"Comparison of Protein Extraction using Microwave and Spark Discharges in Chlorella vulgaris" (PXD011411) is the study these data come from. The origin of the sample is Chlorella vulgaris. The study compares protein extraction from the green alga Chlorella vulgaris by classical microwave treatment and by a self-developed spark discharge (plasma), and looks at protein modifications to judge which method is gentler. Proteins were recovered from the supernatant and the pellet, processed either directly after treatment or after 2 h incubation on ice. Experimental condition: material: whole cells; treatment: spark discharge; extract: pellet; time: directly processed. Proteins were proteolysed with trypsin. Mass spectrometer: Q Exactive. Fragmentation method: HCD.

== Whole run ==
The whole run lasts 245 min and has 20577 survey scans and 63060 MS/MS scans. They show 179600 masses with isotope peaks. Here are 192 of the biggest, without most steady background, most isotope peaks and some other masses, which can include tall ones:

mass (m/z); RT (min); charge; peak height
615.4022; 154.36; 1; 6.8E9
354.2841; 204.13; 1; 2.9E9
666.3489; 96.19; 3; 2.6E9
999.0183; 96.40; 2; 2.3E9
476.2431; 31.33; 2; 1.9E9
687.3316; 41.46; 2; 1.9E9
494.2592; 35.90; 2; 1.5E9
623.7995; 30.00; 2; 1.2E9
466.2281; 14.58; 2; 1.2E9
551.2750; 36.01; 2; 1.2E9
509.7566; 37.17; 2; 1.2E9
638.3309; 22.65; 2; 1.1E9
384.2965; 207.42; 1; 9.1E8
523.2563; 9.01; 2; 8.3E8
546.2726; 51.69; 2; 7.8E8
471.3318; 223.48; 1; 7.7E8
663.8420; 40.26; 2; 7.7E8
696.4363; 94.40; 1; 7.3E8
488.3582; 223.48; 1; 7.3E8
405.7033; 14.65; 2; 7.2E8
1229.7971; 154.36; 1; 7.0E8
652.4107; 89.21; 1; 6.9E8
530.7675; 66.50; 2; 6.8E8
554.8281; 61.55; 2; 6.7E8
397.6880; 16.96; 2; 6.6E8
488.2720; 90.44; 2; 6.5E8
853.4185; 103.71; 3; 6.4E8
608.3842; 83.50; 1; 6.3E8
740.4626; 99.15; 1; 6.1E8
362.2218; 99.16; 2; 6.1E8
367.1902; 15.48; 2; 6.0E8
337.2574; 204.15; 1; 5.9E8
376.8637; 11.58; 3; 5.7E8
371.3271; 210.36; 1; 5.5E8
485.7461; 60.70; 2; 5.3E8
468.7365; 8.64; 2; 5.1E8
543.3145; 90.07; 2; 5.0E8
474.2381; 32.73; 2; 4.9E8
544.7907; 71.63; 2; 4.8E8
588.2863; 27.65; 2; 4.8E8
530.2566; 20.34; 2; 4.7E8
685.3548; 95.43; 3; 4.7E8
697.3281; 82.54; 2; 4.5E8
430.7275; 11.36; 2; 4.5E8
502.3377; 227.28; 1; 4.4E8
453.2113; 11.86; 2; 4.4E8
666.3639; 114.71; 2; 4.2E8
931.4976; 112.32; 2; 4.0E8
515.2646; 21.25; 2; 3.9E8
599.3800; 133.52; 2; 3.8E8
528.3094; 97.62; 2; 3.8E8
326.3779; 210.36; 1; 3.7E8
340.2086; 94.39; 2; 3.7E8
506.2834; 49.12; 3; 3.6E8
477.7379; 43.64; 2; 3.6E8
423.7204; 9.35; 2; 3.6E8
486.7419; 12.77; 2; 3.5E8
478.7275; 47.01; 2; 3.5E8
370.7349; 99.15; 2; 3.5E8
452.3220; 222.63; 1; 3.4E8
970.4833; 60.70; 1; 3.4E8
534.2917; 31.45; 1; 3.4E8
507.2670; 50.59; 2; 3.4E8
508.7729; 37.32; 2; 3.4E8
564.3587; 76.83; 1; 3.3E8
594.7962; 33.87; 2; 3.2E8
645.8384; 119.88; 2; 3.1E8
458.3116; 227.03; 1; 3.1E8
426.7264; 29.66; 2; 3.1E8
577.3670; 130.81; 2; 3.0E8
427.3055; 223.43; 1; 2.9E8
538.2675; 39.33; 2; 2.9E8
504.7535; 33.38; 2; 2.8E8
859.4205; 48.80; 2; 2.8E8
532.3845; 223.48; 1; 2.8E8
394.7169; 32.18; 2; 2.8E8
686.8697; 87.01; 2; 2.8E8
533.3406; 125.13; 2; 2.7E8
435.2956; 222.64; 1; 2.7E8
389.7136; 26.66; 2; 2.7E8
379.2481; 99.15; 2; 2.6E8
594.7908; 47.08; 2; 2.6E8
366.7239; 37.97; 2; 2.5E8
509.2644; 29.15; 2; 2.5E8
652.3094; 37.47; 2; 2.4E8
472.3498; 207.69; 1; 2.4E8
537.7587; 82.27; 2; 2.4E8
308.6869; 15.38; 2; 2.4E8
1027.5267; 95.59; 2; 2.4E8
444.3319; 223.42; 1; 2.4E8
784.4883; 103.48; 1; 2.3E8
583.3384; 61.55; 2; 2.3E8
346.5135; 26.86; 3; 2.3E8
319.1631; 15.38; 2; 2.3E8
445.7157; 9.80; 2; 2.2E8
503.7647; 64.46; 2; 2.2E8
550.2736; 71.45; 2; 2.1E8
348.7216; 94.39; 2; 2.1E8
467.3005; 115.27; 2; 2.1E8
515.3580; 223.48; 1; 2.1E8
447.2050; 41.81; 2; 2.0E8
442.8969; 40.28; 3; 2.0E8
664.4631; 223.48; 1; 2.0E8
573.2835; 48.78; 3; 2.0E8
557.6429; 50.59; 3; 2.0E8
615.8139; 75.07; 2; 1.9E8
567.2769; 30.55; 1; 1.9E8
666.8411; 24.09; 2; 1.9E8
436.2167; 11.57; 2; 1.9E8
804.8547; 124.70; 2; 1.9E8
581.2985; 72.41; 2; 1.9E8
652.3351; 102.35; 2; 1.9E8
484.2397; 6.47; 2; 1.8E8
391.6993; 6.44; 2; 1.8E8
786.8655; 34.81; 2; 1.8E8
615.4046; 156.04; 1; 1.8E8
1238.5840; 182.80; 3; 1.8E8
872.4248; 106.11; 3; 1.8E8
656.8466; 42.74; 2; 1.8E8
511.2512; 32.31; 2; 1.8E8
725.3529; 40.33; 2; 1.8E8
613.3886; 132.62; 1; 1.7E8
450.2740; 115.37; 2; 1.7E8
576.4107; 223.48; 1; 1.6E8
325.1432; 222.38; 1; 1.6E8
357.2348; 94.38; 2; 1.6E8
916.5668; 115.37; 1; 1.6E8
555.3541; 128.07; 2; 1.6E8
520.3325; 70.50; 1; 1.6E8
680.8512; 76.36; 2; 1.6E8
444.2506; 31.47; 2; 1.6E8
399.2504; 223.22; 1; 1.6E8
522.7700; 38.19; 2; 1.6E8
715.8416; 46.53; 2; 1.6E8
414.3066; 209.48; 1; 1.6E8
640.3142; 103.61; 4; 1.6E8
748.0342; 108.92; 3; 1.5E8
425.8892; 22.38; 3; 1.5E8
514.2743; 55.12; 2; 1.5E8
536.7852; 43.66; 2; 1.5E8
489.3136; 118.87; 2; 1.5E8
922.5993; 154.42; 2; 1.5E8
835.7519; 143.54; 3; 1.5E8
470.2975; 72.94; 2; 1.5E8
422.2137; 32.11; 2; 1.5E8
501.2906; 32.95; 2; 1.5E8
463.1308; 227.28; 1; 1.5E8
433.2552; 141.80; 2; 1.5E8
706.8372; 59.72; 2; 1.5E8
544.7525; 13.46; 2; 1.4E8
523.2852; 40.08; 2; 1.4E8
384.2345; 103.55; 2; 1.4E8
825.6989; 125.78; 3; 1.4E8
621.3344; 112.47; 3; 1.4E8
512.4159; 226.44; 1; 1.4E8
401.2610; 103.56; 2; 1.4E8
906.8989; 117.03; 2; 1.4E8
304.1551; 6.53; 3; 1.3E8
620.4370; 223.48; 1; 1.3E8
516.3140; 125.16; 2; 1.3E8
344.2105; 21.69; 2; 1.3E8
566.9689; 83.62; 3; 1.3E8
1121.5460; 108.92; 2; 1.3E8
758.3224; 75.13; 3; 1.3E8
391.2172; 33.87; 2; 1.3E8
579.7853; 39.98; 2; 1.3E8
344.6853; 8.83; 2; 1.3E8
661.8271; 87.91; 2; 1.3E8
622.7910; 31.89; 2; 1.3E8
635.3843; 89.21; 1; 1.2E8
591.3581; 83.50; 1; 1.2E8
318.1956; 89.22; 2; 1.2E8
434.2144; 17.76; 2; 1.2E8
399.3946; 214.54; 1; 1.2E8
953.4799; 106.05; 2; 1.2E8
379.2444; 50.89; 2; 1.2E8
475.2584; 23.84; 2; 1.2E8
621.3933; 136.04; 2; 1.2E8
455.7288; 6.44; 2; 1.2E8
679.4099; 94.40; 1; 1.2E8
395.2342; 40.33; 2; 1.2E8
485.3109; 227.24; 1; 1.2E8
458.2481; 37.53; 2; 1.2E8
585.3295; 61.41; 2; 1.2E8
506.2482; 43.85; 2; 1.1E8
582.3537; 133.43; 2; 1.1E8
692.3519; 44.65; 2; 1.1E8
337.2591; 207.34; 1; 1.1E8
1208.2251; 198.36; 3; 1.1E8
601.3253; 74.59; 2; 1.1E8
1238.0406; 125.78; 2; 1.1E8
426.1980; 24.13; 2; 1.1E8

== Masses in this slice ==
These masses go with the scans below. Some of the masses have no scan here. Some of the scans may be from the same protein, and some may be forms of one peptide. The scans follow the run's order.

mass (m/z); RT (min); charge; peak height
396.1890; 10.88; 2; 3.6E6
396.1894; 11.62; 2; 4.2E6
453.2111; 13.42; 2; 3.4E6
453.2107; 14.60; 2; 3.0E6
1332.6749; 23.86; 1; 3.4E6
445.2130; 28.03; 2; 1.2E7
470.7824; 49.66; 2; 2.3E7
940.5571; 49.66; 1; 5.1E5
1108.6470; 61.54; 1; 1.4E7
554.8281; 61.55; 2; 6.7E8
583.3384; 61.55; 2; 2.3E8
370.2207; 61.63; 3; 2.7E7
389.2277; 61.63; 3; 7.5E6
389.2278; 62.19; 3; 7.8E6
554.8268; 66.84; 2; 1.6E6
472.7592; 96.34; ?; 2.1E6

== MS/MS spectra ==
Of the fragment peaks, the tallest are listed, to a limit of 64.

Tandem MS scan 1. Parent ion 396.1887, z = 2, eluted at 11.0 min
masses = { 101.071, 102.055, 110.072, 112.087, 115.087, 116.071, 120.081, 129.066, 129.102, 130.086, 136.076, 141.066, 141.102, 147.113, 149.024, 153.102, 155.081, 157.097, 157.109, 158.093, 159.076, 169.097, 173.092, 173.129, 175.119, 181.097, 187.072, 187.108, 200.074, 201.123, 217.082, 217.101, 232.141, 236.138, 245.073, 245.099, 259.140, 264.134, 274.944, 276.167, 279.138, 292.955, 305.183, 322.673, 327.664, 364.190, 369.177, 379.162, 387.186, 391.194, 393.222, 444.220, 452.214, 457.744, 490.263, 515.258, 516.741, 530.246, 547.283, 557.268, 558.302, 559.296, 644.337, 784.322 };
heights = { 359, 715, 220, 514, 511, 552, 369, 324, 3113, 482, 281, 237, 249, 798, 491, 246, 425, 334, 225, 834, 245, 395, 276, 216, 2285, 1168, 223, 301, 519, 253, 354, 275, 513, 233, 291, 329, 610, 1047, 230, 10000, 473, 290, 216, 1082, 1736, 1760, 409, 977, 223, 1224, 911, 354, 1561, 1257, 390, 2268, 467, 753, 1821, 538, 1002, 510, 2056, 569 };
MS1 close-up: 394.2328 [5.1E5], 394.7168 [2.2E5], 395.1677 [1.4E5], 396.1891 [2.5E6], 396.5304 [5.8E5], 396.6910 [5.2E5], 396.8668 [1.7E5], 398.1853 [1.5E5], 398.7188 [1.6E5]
Peak annotations: y1 175.119, y2 276.167, y3 391.194, y4 490.263, y5 547.283, y6 644.337, y6(2+) 322.673, b2 245.099, y1-H2O 157.109, y1-NH3 158.093, y2-NH3 259.140, b2-CH4SO 181.097, b5-CH4SO 452.214, a2 217.101, p-CH4SO(2+) 364.190, p-H2O(2+) 387.186, int PGVD 369.177, immonium R-NH3 112.087
Matches:
1. M(+15.99)PGVDTR (prob. 99%)
From: Antifreeze protein (D9Q98_007846, A0A9D4THN4)

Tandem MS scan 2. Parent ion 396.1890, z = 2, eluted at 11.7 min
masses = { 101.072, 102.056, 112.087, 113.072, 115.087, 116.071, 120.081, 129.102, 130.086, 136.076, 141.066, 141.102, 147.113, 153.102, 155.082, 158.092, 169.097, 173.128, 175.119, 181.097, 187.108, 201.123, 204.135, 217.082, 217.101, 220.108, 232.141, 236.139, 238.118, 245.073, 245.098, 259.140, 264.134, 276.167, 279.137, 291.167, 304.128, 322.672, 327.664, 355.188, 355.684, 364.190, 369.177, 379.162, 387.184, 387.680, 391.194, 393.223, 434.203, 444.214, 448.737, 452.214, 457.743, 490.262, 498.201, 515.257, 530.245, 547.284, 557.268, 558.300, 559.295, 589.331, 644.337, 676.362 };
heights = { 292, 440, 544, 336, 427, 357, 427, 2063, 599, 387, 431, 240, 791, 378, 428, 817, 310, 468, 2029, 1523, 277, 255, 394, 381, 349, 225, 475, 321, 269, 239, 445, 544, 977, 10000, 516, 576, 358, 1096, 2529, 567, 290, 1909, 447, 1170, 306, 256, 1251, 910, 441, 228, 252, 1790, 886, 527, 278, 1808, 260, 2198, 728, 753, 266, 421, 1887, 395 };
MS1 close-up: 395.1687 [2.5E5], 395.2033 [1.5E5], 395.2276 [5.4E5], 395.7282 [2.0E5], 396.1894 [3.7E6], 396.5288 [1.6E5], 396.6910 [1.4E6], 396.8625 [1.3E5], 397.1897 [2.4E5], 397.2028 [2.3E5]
Same precursor as scan 1. The peaks in common include scan 1's b2, y1, y2, y3, y4, y5, y6 and y6(2+).
Peak annotations: y1 175.119, y2 276.167, y3 391.194, y4 490.262, y5 547.284, y6 644.337, y6(2+) 322.672, b2 245.098, y1-NH3 158.092, y2-NH3 259.140, b2-CH4SO 181.097, b3-CH4SO 238.118, b5-CH4SO 452.214, b5-H2O 498.201, a2 217.101, p-CH4SO(2+) 364.190, p-H2O(2+) 387.184, p-NH3(2+) 387.680, int PG 155.082, int DT 217.082, int PGVD 369.177, immonium R-NH3 112.087
Matches:
1. M(+15.99)PGVDTR (prob. 99%)
From: Antifreeze protein (D9Q98_007846, A0A9D4THN4)

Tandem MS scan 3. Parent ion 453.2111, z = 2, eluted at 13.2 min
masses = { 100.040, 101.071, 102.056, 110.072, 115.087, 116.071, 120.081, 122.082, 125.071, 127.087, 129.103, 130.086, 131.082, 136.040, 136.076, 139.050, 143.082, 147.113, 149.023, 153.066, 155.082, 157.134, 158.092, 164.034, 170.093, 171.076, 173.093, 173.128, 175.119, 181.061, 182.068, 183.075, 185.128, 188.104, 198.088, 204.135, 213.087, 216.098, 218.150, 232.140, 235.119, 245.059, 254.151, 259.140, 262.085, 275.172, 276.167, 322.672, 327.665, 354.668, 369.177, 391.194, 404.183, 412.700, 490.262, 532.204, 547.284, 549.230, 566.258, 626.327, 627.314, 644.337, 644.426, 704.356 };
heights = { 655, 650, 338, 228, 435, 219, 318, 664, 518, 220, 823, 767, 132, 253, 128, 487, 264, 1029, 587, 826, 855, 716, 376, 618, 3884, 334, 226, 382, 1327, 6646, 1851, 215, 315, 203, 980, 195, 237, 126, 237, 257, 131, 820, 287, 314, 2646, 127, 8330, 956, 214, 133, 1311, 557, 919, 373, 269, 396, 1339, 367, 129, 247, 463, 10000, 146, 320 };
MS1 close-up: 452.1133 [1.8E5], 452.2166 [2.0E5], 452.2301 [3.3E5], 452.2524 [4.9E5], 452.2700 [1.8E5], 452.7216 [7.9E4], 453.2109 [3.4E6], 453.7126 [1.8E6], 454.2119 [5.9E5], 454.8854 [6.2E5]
Compared with scan 2, the neutral mass is about 114.04 Da heavier. The peaks in common include scan 2's y1, y2, y3, y4, y5, y6 and y6(2+).
Peak annotations: y1 175.119, y2 276.167, y3 391.194, y4 490.262, y5 547.284, y6 644.337, y6(2+) 322.672, b2 262.085, y1-NH3 158.092, y2-NH3 259.140, y6-H2O 626.327, y6-NH3 627.314, b2-CH4SO 198.088, b2-NH3 245.059, b6-CH4SO 566.258, int PG-CO 127.087, int PG 155.082, int PGV 254.151, int PGVD 369.177
Matches:
1. NM(+15.99)PGVDTR (prob. 99%)
From: Antifreeze protein (D9Q98_007846, A0A9D4THN4)

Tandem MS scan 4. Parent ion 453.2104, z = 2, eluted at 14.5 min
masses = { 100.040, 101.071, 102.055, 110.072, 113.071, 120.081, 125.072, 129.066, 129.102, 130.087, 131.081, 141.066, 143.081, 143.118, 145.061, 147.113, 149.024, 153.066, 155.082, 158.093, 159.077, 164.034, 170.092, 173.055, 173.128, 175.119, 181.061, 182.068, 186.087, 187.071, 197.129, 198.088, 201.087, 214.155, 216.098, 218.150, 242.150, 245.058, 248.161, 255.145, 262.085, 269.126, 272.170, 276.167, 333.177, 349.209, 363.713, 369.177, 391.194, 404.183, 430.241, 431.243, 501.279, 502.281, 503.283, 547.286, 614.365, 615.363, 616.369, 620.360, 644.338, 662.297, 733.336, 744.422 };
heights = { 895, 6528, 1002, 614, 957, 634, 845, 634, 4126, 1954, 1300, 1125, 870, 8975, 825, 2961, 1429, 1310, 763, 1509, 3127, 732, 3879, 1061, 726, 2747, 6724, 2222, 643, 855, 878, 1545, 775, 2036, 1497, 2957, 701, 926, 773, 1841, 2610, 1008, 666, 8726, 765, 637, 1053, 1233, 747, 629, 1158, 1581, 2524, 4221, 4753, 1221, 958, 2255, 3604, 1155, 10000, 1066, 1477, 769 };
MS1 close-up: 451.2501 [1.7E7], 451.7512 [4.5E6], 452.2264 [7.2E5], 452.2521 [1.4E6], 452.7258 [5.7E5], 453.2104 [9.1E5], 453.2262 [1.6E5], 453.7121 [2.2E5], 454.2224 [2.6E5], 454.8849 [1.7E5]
Same precursor as scan 3. The peaks in common include scan 3's b2, y1, y2, y3, y5 and y6.
Peak annotations: y1 175.119, y2 276.167, y3 391.194, y5 547.286, y6 644.338, b2 262.085, y1-NH3 158.093, b2-CH4SO 198.088, b2-NH3 245.058, int PGVD 369.177
Matches:
1. NM(+15.99)PGVDTR (prob. 99%)
From: Antifreeze protein (D9Q98_007846, A0A9D4THN4)

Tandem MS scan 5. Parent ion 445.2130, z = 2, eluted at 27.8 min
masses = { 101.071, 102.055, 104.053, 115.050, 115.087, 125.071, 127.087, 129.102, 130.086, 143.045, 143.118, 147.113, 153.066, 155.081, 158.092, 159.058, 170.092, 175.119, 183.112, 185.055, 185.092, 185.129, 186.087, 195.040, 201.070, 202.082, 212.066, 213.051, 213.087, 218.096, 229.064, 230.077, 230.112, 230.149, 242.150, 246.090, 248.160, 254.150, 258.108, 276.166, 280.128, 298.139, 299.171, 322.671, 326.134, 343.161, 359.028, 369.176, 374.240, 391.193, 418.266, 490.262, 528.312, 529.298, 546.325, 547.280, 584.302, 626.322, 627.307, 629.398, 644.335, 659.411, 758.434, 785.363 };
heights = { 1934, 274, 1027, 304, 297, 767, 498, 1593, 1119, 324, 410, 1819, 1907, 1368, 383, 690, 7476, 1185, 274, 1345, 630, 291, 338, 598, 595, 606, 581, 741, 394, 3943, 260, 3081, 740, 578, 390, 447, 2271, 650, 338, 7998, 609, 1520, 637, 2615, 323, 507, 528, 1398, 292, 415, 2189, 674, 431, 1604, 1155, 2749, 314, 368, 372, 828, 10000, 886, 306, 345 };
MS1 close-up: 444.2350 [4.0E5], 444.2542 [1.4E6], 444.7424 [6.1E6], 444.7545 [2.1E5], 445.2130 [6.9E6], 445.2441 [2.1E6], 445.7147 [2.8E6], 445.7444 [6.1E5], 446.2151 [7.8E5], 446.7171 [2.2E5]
Against scan 4, the neutral mass is about 15.99 Da lighter. The peaks in common include scan 4's y1, y2, y3, y5 and y6. Moved by the same mass: that scan's b2 to 246.090.
Peak annotations: y1 175.119, y2 276.166, y3 391.193, y4 490.262, y5 547.280, y6 644.335, y6(2+) 322.671, b2 246.090, y1-NH3 158.092, y6-H2O 626.322, y6-NH3 627.307, b2-NH3 229.064, a2 218.096, int PGV 254.150, int PGVD 369.176, immonium M 104.053
Matches:
1. NMPGVDTR (prob. 99%)
From: Antifreeze protein (D9Q98_007846, A0A9D4THN4)

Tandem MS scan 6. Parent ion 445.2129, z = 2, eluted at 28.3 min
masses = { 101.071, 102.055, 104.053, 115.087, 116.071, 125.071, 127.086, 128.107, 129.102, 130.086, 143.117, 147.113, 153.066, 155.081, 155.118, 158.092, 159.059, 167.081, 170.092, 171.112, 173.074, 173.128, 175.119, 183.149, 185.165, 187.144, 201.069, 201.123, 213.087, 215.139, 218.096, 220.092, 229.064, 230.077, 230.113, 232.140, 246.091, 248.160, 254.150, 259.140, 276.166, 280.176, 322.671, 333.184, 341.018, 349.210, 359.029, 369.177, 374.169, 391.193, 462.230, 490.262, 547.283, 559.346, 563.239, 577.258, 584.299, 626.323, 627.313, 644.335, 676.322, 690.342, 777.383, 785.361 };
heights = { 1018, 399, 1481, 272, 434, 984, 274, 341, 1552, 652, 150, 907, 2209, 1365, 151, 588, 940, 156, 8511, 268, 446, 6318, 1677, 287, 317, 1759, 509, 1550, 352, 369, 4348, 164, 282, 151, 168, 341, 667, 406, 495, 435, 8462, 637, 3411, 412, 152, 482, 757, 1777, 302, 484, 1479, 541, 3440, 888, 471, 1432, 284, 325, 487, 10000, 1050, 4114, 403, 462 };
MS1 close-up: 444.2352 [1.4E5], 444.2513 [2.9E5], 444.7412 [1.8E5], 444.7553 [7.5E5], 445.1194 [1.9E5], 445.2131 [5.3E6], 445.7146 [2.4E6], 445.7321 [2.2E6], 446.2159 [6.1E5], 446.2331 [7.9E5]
The same precursor as scan 5. The peaks in common include scan 5's b2, y1, y2, y3, y4, y5, y6 and y6(2+).
Peak annotations: y1 175.119, y2 276.166, y3 391.193, y4 490.262, y5 547.283, y6 644.335, y6(2+) 322.671, b2 246.091, y1-NH3 158.092, y2-NH3 259.140, y3-NH3 374.169, y6-H2O 626.323, y6-NH3 627.313, b2-NH3 229.064, a2 218.096, int PG-CO 127.086, int PG 155.081, int PGV 254.150, int PGVD 369.177, immonium M 104.053
Matches:
1. NMPGVDTR (prob. 99%)
From: Antifreeze protein (D9Q98_007846, A0A9D4THN4)

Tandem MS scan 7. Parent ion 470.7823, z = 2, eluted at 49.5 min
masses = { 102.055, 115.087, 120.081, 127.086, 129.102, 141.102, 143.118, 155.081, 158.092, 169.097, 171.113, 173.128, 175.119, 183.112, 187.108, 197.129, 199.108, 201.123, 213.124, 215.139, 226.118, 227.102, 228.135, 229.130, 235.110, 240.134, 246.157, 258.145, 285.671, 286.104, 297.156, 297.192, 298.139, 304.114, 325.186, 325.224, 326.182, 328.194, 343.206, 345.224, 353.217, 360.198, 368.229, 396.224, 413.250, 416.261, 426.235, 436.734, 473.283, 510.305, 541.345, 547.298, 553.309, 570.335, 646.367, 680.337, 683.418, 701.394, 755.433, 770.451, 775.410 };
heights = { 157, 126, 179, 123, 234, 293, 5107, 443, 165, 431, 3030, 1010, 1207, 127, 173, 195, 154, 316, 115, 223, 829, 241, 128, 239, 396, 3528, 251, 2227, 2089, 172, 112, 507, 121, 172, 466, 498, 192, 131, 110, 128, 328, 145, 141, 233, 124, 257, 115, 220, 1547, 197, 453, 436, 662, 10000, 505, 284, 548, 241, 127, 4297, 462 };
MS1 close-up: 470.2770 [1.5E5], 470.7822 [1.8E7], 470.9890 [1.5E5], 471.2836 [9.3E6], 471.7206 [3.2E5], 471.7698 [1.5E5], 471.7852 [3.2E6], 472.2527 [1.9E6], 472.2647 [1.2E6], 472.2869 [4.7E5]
Peak annotations: y1 175.119, y2 246.157, y3 345.224, y4 416.261, y5 473.283, y6 570.335, y6(2+) 285.671, y7 683.418, y8 770.451, b2 171.113, b3 258.145, y1-NH3 158.092, y2-NH3 229.130, y3-NH3 328.194, y6-NH3 553.309, b3-H2O 240.134, b4-H2O 353.217, a2 143.118, int PG-CO 127.086, int PG 155.081, int VS-H2O 169.097, int SL-CO 173.128, int SL-H2O 183.112, int VS 187.108, int SL 201.123, int PGA 226.118, int GAV 228.135, int PGAV 325.186, int PGAVA 396.224
Matches:
1. AVSLPGAVAR (prob. 99%)
From: Antifreeze protein (D9Q98_007846, A0A9D4THN4)

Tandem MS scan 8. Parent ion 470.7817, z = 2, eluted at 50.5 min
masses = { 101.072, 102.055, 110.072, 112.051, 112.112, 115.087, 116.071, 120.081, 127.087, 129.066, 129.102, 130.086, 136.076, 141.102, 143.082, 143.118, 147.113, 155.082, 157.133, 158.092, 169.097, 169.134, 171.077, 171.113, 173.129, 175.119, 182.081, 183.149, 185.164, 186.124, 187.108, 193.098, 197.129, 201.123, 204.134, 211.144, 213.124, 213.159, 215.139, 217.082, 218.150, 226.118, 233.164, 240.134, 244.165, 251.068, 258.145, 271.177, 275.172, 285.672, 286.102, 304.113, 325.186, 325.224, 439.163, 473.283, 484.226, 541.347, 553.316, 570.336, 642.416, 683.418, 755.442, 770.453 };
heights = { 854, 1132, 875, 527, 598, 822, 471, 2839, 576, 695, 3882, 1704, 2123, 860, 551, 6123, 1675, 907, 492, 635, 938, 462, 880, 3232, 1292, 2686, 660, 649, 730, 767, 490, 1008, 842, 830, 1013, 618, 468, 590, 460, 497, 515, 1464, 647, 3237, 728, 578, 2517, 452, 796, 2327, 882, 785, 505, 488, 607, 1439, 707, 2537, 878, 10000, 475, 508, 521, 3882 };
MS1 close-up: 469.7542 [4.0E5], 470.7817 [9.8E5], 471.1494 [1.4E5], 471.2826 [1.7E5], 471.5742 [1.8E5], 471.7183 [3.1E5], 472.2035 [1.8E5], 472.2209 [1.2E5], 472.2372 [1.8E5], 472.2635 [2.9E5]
The same precursor as scan 7. Recurring here: scan 7's b2, b3, y1, y5, y6, y6(2+), y7 and y8.
Peak annotations: y1 175.119, y5 473.283, y6 570.336, y6(2+) 285.672, y7 683.418, y8 770.453, b2 171.113, b3 258.145, y1-NH3 158.092, b3-H2O 240.134, a2 143.118, int GA-CO 101.072, int PG-CO 127.087, int GA 129.066, int PG 155.082, int VS-H2O 169.097, int SL-CO 173.129, int LP-CO 183.149, int VS 187.108, int SL 201.123, int LP 211.144, int PGA 226.118, int PGAV 325.186
Matches:
1. AVSLPGAVAR (prob. 99%)
From: Antifreeze protein (D9Q98_007846, A0A9D4THN4)

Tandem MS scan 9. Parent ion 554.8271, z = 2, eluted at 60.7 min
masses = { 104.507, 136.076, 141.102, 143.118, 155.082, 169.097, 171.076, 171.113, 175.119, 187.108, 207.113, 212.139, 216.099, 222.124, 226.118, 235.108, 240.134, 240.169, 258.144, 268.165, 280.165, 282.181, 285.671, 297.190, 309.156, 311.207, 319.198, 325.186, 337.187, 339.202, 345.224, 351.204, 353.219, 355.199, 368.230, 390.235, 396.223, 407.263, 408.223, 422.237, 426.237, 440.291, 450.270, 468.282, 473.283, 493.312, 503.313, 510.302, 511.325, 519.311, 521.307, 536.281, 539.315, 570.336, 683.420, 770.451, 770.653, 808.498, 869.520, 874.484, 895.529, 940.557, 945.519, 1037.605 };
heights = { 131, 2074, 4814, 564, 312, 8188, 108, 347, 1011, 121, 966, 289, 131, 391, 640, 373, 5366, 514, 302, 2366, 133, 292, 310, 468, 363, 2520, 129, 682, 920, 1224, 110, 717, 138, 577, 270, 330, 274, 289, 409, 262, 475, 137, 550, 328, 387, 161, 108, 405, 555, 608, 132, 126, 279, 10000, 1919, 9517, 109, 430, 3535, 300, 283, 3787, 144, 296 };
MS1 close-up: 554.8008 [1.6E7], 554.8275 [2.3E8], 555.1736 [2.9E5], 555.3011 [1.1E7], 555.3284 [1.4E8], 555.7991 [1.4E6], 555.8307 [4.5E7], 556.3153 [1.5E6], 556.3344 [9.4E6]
Compared with scan 7, the neutral mass is about 168.09 Da heavier. The peaks in common include scan 7's y1, y3, y5, y6, y6(2+), y7 and y8. Moved by the same mass: scan 7's b2 to 339.202 (b4 here), b3 to 426.237 (b5 here).
Peak annotations: y1 175.119, y3 345.224, y5 473.283, y6 570.336, y6(2+) 285.671, y7 683.420, y8 770.451, y9 869.520, y10 940.557, y11 1037.605, y11(2+) 519.311, b2 169.097, b3 240.134, b4 339.202, b5 426.237, b6 539.315, y11-H2O(2+) 510.302, b3-H2O 222.124, b5-H2O 408.223, b6-H2O 521.307, a2 141.102, a3 212.139, a4 311.207, a6 511.325, int AV-CO 143.118, int PG 155.082, int AV 171.113, int VS 187.108, int PGA 226.118, int AVS 258.144, int PAV 268.165, int PGAV 325.186, int PAVS 355.199, int PGAVA 396.223, int PAVSL 468.282
Matches:
1. APAVSLPGAVAR (prob. 99%)
From: Antifreeze protein (D9Q98_007846, A0A9D4THN4)

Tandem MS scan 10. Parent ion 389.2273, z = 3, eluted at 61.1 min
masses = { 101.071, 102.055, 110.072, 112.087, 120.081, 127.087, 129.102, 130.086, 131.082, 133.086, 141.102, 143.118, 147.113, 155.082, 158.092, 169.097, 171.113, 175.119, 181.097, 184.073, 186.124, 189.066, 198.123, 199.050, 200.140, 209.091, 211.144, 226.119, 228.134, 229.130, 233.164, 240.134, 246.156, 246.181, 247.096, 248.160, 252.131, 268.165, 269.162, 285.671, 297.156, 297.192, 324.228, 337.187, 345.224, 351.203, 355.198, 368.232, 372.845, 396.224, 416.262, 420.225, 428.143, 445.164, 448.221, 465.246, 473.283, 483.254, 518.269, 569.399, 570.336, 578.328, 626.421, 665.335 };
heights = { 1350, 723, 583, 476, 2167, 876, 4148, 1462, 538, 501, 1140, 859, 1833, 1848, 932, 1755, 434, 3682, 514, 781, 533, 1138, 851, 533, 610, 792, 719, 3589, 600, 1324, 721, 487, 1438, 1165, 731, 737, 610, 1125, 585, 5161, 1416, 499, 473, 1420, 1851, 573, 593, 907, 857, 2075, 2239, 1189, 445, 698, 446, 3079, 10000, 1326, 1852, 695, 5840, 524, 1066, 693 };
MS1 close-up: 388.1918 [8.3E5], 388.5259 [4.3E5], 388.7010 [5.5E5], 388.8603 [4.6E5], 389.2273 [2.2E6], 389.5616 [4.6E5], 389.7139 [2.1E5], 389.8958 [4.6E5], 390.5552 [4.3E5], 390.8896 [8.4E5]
Relative to scan 9, the neutral mass is about 57.02 Da heavier. The peaks in common include that scan's y1, y3, y5, y6 and y6(2+). Moved by the same mass: scan 9's b2 to 226.119, b3 to 297.156, b4 to 396.224, b5 to 483.254.
Peak annotations: y1 175.119, y2 246.156, y3 345.224, y4 416.262, y5 473.283, y6 570.336, y6(2+) 285.671, b2 226.119, b3 297.156, b4 396.224, b5 483.254, y1-NH3 158.092, y2-NH3 229.130, b5-H2O 465.246, b6-H2O 578.328, a1 101.071, a2 198.123, a3 269.162, a4 368.232, int PG-CO 127.087, int PA-CO 141.102, int AV-CO 143.118, int PG 155.082, int PA 169.097, int AV 171.113, int LP 211.144, int GAV 228.134, int PAV 268.165, int PAVS 355.198, immonium R-NH3 112.087
Matches:
1. (+57.02)-APAVSLPGAVAR (prob. 65%)
From: Antifreeze protein (D9Q98_007846, A0A9D4THN4), if the peptide is right

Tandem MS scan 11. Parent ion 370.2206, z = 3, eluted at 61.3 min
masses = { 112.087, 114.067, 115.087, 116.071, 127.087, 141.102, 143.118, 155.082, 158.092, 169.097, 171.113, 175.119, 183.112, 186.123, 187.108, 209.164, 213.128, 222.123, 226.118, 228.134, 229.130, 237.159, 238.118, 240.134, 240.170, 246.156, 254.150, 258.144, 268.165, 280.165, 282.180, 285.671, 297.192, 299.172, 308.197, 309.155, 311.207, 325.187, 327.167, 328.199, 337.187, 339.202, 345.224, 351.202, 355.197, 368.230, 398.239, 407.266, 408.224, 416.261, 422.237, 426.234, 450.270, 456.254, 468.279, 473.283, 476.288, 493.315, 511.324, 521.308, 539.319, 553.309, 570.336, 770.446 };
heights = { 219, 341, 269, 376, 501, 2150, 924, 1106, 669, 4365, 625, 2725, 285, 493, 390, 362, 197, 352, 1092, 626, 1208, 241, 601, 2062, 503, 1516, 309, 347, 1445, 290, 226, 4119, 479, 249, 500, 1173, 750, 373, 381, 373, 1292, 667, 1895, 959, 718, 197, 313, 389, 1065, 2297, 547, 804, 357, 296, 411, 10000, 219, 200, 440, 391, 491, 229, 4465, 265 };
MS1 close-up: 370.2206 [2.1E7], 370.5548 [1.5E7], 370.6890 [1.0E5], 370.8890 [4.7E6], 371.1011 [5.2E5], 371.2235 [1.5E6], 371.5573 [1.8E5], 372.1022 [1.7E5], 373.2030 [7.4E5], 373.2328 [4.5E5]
The same neutral mass as scan 9, at another charge. Shared peaks include scan 9's b5, b6, y1, y3, y5, y6, y6(2+) and y8.
Peak annotations: y1 175.119, y2 246.156, y3 345.224, y4 416.261, y5 473.283, y6 570.336, y6(2+) 285.671, y8 770.446, b2 169.097, b3 240.134, b4 339.202, b5 426.234, b6 539.319, y1-NH3 158.092, y2-NH3 229.130, y3-NH3 328.199, y5-NH3 456.254, y6-NH3 553.309, b3-H2O 222.123, b5-H2O 408.224, b6-H2O 521.308, a2 141.102, a4 311.207, a5 398.239, a6 511.324, int PG-CO 127.087, int AV-CO 143.118, int PG 155.082, int AV 171.113, int VS 187.108, int PGA 226.118, int GAV 228.134, int AVS 258.144, int PAV 268.165, int GAVA 299.172, int PGAV 325.187, int PAVS 355.197, int PAVSL 468.279, immonium R-NH3 112.087
Matches:
1. APAVSLPGAVAR (prob. 99%)
From: Antifreeze protein (D9Q98_007846, A0A9D4THN4)

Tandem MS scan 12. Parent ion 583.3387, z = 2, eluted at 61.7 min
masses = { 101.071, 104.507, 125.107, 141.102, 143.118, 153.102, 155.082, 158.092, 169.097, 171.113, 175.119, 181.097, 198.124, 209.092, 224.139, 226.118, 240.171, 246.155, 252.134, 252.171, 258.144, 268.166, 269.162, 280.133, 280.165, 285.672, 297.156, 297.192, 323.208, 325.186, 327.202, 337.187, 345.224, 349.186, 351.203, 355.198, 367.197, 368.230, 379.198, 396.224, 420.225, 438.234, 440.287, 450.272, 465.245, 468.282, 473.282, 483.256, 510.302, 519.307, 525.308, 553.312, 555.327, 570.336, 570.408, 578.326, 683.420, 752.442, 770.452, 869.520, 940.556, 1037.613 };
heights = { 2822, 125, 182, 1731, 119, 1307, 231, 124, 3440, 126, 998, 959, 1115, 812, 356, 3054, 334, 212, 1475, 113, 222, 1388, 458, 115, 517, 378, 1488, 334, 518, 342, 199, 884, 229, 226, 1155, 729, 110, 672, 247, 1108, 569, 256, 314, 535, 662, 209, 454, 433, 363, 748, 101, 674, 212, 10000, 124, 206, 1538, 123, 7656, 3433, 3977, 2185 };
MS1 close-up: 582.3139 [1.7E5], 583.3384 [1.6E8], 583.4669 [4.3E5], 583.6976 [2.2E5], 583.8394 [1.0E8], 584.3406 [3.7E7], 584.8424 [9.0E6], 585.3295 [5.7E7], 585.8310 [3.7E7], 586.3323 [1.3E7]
Compared with scan 11, the neutral mass is about 57.02 Da heavier. Recurring here: that scan's y1, y2, y3, y5, y6, y6(2+) and y8. Moved by the same mass: scan 11's b2 to 226.118, b3 to 297.156, b4 to 396.224, b5 to 483.256.
Peak annotations: y1 175.119, y2 246.155, y3 345.224, y5 473.282, y6 570.336, y6(2+) 285.672, y7 683.420, y8 770.452, y9 869.520, y10 940.556, y11 1037.613, y11(2+) 519.307, b2 226.118, b3 297.156, b4 396.224, b5 483.256, y1-NH3 158.092, y6-NH3 553.312, y8-H2O 752.442, y11-H2O(2+) 510.302, b5-H2O 465.245, b6-H2O 578.326, a1 101.071, a2 198.124, a3 269.162, a4 368.230, int PA-CO 141.102, int AV-CO 143.118, int PG 155.082, int PA 169.097, int AV 171.113, int AVS 258.144, int PAV 268.166, int PGAV 325.186, int PAVS 355.198, int PAVSL 468.282
Matches:
1. (+57.02)-APAVSLPGAVAR (prob. 70%)
From: Antifreeze protein (D9Q98_007846, A0A9D4THN4), if the peptide is right

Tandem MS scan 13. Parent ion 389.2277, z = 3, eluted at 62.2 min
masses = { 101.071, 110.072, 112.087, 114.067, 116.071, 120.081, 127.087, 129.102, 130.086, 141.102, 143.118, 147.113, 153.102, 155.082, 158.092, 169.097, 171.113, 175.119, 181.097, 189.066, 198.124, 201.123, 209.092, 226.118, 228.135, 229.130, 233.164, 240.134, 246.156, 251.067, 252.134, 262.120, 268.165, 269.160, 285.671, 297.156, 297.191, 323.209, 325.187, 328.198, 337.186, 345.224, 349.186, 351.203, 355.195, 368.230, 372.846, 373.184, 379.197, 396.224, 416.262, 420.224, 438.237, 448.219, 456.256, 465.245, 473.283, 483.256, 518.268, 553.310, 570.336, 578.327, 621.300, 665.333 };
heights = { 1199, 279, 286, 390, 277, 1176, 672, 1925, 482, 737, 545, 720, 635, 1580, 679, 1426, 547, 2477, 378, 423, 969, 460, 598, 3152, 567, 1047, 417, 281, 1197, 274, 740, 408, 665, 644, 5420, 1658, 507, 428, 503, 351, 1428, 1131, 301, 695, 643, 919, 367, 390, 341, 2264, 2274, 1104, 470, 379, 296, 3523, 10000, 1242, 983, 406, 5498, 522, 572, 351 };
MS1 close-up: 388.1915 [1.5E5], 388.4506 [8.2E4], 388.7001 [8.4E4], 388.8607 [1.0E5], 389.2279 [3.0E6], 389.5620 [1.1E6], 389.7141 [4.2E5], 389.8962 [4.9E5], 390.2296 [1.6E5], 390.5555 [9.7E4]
Relative to scan 11, the neutral mass is about 57.02 Da heavier. The peaks in common include that scan's y1, y2, y3, y4, y5, y6 and y6(2+). Shifted by that mass: scan 11's b2 to 226.118, b3 to 297.156, b4 to 396.224, b5 to 483.256.
Peak annotations: y1 175.119, y2 246.156, y3 345.224, y4 416.262, y5 473.283, y6 570.336, y6(2+) 285.671, b2 226.118, b3 297.156, b4 396.224, b5 483.256, y1-NH3 158.092, y2-NH3 229.130, y3-NH3 328.198, y5-NH3 456.256, y6-NH3 553.310, b5-H2O 465.245, b6-H2O 578.327, a1 101.071, a2 198.124, a3 269.160, a4 368.230, int PG-CO 127.087, int PA-CO 141.102, int AV-CO 143.118, int PG 155.082, int PA 169.097, int AV 171.113, int SL 201.123, int GAV 228.135, int PAV 268.165, int PGAV 325.187, int PAVS 355.195, immonium R-NH3 112.087
Matches:
1. (+57.02)-APAVSLPGAVAR (prob. 70%)
From: Antifreeze protein (D9Q98_007846, A0A9D4THN4), if the peptide is right

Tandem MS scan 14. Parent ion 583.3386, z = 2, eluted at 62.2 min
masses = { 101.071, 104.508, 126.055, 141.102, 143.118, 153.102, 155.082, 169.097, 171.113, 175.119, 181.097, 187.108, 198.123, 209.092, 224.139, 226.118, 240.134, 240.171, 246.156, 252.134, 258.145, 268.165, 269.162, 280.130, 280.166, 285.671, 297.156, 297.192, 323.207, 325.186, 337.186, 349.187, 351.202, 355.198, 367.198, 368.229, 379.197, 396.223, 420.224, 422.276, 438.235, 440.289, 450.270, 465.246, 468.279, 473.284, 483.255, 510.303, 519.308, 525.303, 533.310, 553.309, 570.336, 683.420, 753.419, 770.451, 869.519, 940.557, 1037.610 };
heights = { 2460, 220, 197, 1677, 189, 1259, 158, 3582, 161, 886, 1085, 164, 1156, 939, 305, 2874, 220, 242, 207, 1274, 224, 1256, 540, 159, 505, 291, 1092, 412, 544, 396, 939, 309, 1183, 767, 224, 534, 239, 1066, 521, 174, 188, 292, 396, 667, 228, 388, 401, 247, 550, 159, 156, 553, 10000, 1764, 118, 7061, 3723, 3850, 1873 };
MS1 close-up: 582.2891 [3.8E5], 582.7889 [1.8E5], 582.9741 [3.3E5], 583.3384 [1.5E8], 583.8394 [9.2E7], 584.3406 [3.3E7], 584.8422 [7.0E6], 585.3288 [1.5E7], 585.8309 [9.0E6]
Relative to scan 11, this peptide measures about 57.02 Da heavier. The peaks in common include scan 11's y1, y2, y5, y6, y6(2+) and y8. Shifted by that mass: scan 11's b2 to 226.118, b3 to 297.156, b4 to 396.223, b5 to 483.255.
Peak annotations: y1 175.119, y2 246.156, y5 473.284, y6 570.336, y6(2+) 285.671, y7 683.420, y8 770.451, y9 869.519, y10 940.557, y11 1037.610, y11(2+) 519.308, b2 226.118, b3 297.156, b4 396.223, b5 483.255, y6-NH3 553.309, y8-NH3 753.419, y11-H2O(2+) 510.303, b5-H2O 465.246, a1 101.071, a2 198.123, a3 269.162, a4 368.229, int PA-CO 141.102, int AV-CO 143.118, int PG 155.082, int PA 169.097, int AV 171.113, int VS 187.108, int AVS-H2O 240.134, int AVS 258.145, int PAV 268.165, int PGAV 325.186, int PAVS 355.198, int PAVSL 468.279
Matches:
1. (+57.02)-APAVSLPGAVAR (prob. 65%)
From: Antifreeze protein (D9Q98_007846, A0A9D4THN4), if the peptide is right

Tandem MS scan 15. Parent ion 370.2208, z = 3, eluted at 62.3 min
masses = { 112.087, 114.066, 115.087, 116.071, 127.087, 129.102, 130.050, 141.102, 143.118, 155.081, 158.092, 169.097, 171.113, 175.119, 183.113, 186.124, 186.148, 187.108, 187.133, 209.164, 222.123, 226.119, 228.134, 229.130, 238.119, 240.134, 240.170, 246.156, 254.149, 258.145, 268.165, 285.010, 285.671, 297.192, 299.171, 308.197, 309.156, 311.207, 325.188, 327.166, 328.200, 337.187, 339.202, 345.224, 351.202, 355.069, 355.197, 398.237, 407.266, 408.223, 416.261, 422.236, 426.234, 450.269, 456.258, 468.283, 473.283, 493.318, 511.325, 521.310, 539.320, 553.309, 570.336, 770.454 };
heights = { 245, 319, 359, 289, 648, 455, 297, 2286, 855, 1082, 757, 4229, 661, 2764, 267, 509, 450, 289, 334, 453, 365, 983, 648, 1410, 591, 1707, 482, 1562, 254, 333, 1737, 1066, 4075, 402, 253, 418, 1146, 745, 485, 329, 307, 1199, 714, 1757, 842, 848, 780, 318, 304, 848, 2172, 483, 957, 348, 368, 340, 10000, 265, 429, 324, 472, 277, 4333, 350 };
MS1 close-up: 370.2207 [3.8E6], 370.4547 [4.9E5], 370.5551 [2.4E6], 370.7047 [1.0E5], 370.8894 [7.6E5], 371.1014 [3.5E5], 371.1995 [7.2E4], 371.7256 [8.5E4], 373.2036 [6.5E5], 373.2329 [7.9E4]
Same precursor as scan 11. Shared peaks include scan 11's y1, y2, y3, y4, y5, y6, y6(2+) and y8.
Peak annotations: y1 175.119, y2 246.156, y3 345.224, y4 416.261, y5 473.283, y6 570.336, y6(2+) 285.671, y8 770.454, b2 169.097, b3 240.134, b4 339.202, b5 426.234, b6 539.320, y1-NH3 158.092, y2-NH3 229.130, y3-NH3 328.200, y5-NH3 456.258, y6-NH3 553.309, b3-H2O 222.123, b5-H2O 408.223, b6-H2O 521.310, a2 141.102, a4 311.207, a5 398.237, a6 511.325, int PG-CO 127.087, int AV-CO 143.118, int PG 155.081, int AV 171.113, int VS 187.108, int PGA 226.119, int GAV 228.134, int AVS 258.145, int PAV 268.165, int GAVA 299.171, int PGAV 325.188, int PAVS 355.197, int PAVSL 468.283, immonium R-NH3 112.087
Matches:
1. APAVSLPGAVAR (prob. 99%)
From: Antifreeze protein (D9Q98_007846, A0A9D4THN4)

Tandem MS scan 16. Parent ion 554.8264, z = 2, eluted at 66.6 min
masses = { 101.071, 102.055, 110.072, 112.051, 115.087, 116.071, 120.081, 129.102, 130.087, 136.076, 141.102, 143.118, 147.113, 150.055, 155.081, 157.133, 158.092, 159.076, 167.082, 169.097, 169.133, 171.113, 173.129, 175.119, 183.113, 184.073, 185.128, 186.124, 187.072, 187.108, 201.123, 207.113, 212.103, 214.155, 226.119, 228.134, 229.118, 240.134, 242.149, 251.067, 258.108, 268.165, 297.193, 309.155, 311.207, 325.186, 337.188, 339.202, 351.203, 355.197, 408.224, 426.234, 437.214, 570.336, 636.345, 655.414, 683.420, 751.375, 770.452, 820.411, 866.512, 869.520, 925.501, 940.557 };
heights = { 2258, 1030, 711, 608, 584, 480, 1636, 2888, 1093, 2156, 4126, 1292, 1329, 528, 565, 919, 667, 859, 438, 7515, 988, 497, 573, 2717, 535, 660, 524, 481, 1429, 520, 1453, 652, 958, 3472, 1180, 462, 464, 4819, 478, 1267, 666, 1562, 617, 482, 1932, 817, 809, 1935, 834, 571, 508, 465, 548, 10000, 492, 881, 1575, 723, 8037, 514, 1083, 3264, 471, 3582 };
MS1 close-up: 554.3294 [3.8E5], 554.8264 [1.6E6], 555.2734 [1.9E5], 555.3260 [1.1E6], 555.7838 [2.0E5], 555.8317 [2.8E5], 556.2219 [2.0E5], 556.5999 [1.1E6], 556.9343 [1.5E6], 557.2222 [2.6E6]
The same precursor as scan 9, but 6 min later. Shared peaks include that scan's b4, b5, y1, y6, y7, y8, y9 and y10.
Peak annotations: y1 175.119, y6 570.336, y7 683.420, y8 770.452, y9 869.520, y10 940.557, b2 169.097, b3 240.134, b4 339.202, b5 426.234, y1-NH3 158.092, b5-H2O 408.224, a2 141.102, a4 311.207, int AV-CO 143.118, int PG 155.081, int AV 171.113, int SL-CO 173.129, int SL-H2O 183.113, int VS 187.108, int SL 201.123, int PGA 226.119, int GAV 228.134, int AVA 242.149, int PAV 268.165, int PGAV 325.186, int PAVS 355.197
Matches:
1. APAVSLPGAVAR (prob. 99%)
From: Antifreeze protein (D9Q98_007846, A0A9D4THN4)

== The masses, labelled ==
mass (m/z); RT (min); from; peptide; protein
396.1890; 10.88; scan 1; M(+15.99)PGVDTR; Antifreeze protein (A0A9D4THN4)
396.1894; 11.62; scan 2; M(+15.99)PGVDTR; Antifreeze protein (A0A9D4THN4)
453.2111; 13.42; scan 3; NM(+15.99)PGVDTR; Antifreeze protein (A0A9D4THN4)
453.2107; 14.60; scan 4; NM(+15.99)PGVDTR; Antifreeze protein (A0A9D4THN4)
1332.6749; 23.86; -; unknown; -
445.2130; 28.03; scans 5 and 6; NMPGVDTR; Antifreeze protein (A0A9D4THN4)
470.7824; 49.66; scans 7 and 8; AVSLPGAVAR; Antifreeze protein (A0A9D4THN4)
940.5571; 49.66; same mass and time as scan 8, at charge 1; AVSLPGAVAR; Antifreeze protein (A0A9D4THN4)
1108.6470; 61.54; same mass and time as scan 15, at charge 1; APAVSLPGAVAR; Antifreeze protein (A0A9D4THN4)
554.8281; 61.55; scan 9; APAVSLPGAVAR; Antifreeze protein (A0A9D4THN4)
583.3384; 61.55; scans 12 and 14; (+57.02)-APAVSLPGAVAR (uncertain); Antifreeze protein (A0A9D4THN4), if the peptide is right
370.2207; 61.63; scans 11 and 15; APAVSLPGAVAR; Antifreeze protein (A0A9D4THN4)
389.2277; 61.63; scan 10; (+57.02)-APAVSLPGAVAR (uncertain); Antifreeze protein (A0A9D4THN4), if the peptide is right
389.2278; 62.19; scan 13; (+57.02)-APAVSLPGAVAR (uncertain); Antifreeze protein (A0A9D4THN4), if the peptide is right
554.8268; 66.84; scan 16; APAVSLPGAVAR; Antifreeze protein (A0A9D4THN4)
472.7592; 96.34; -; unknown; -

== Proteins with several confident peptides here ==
- Scans 1, 2, 3, 4, 5, 6, 7, 8, 9, 11, 15 and 16: 4 peptides of Antifreeze protein (D9Q98_007846, A0A9D4THN4). These scans cover residues 93-112 of its 276 residues. Scans 10, 12, 13 and 14 may belong here too.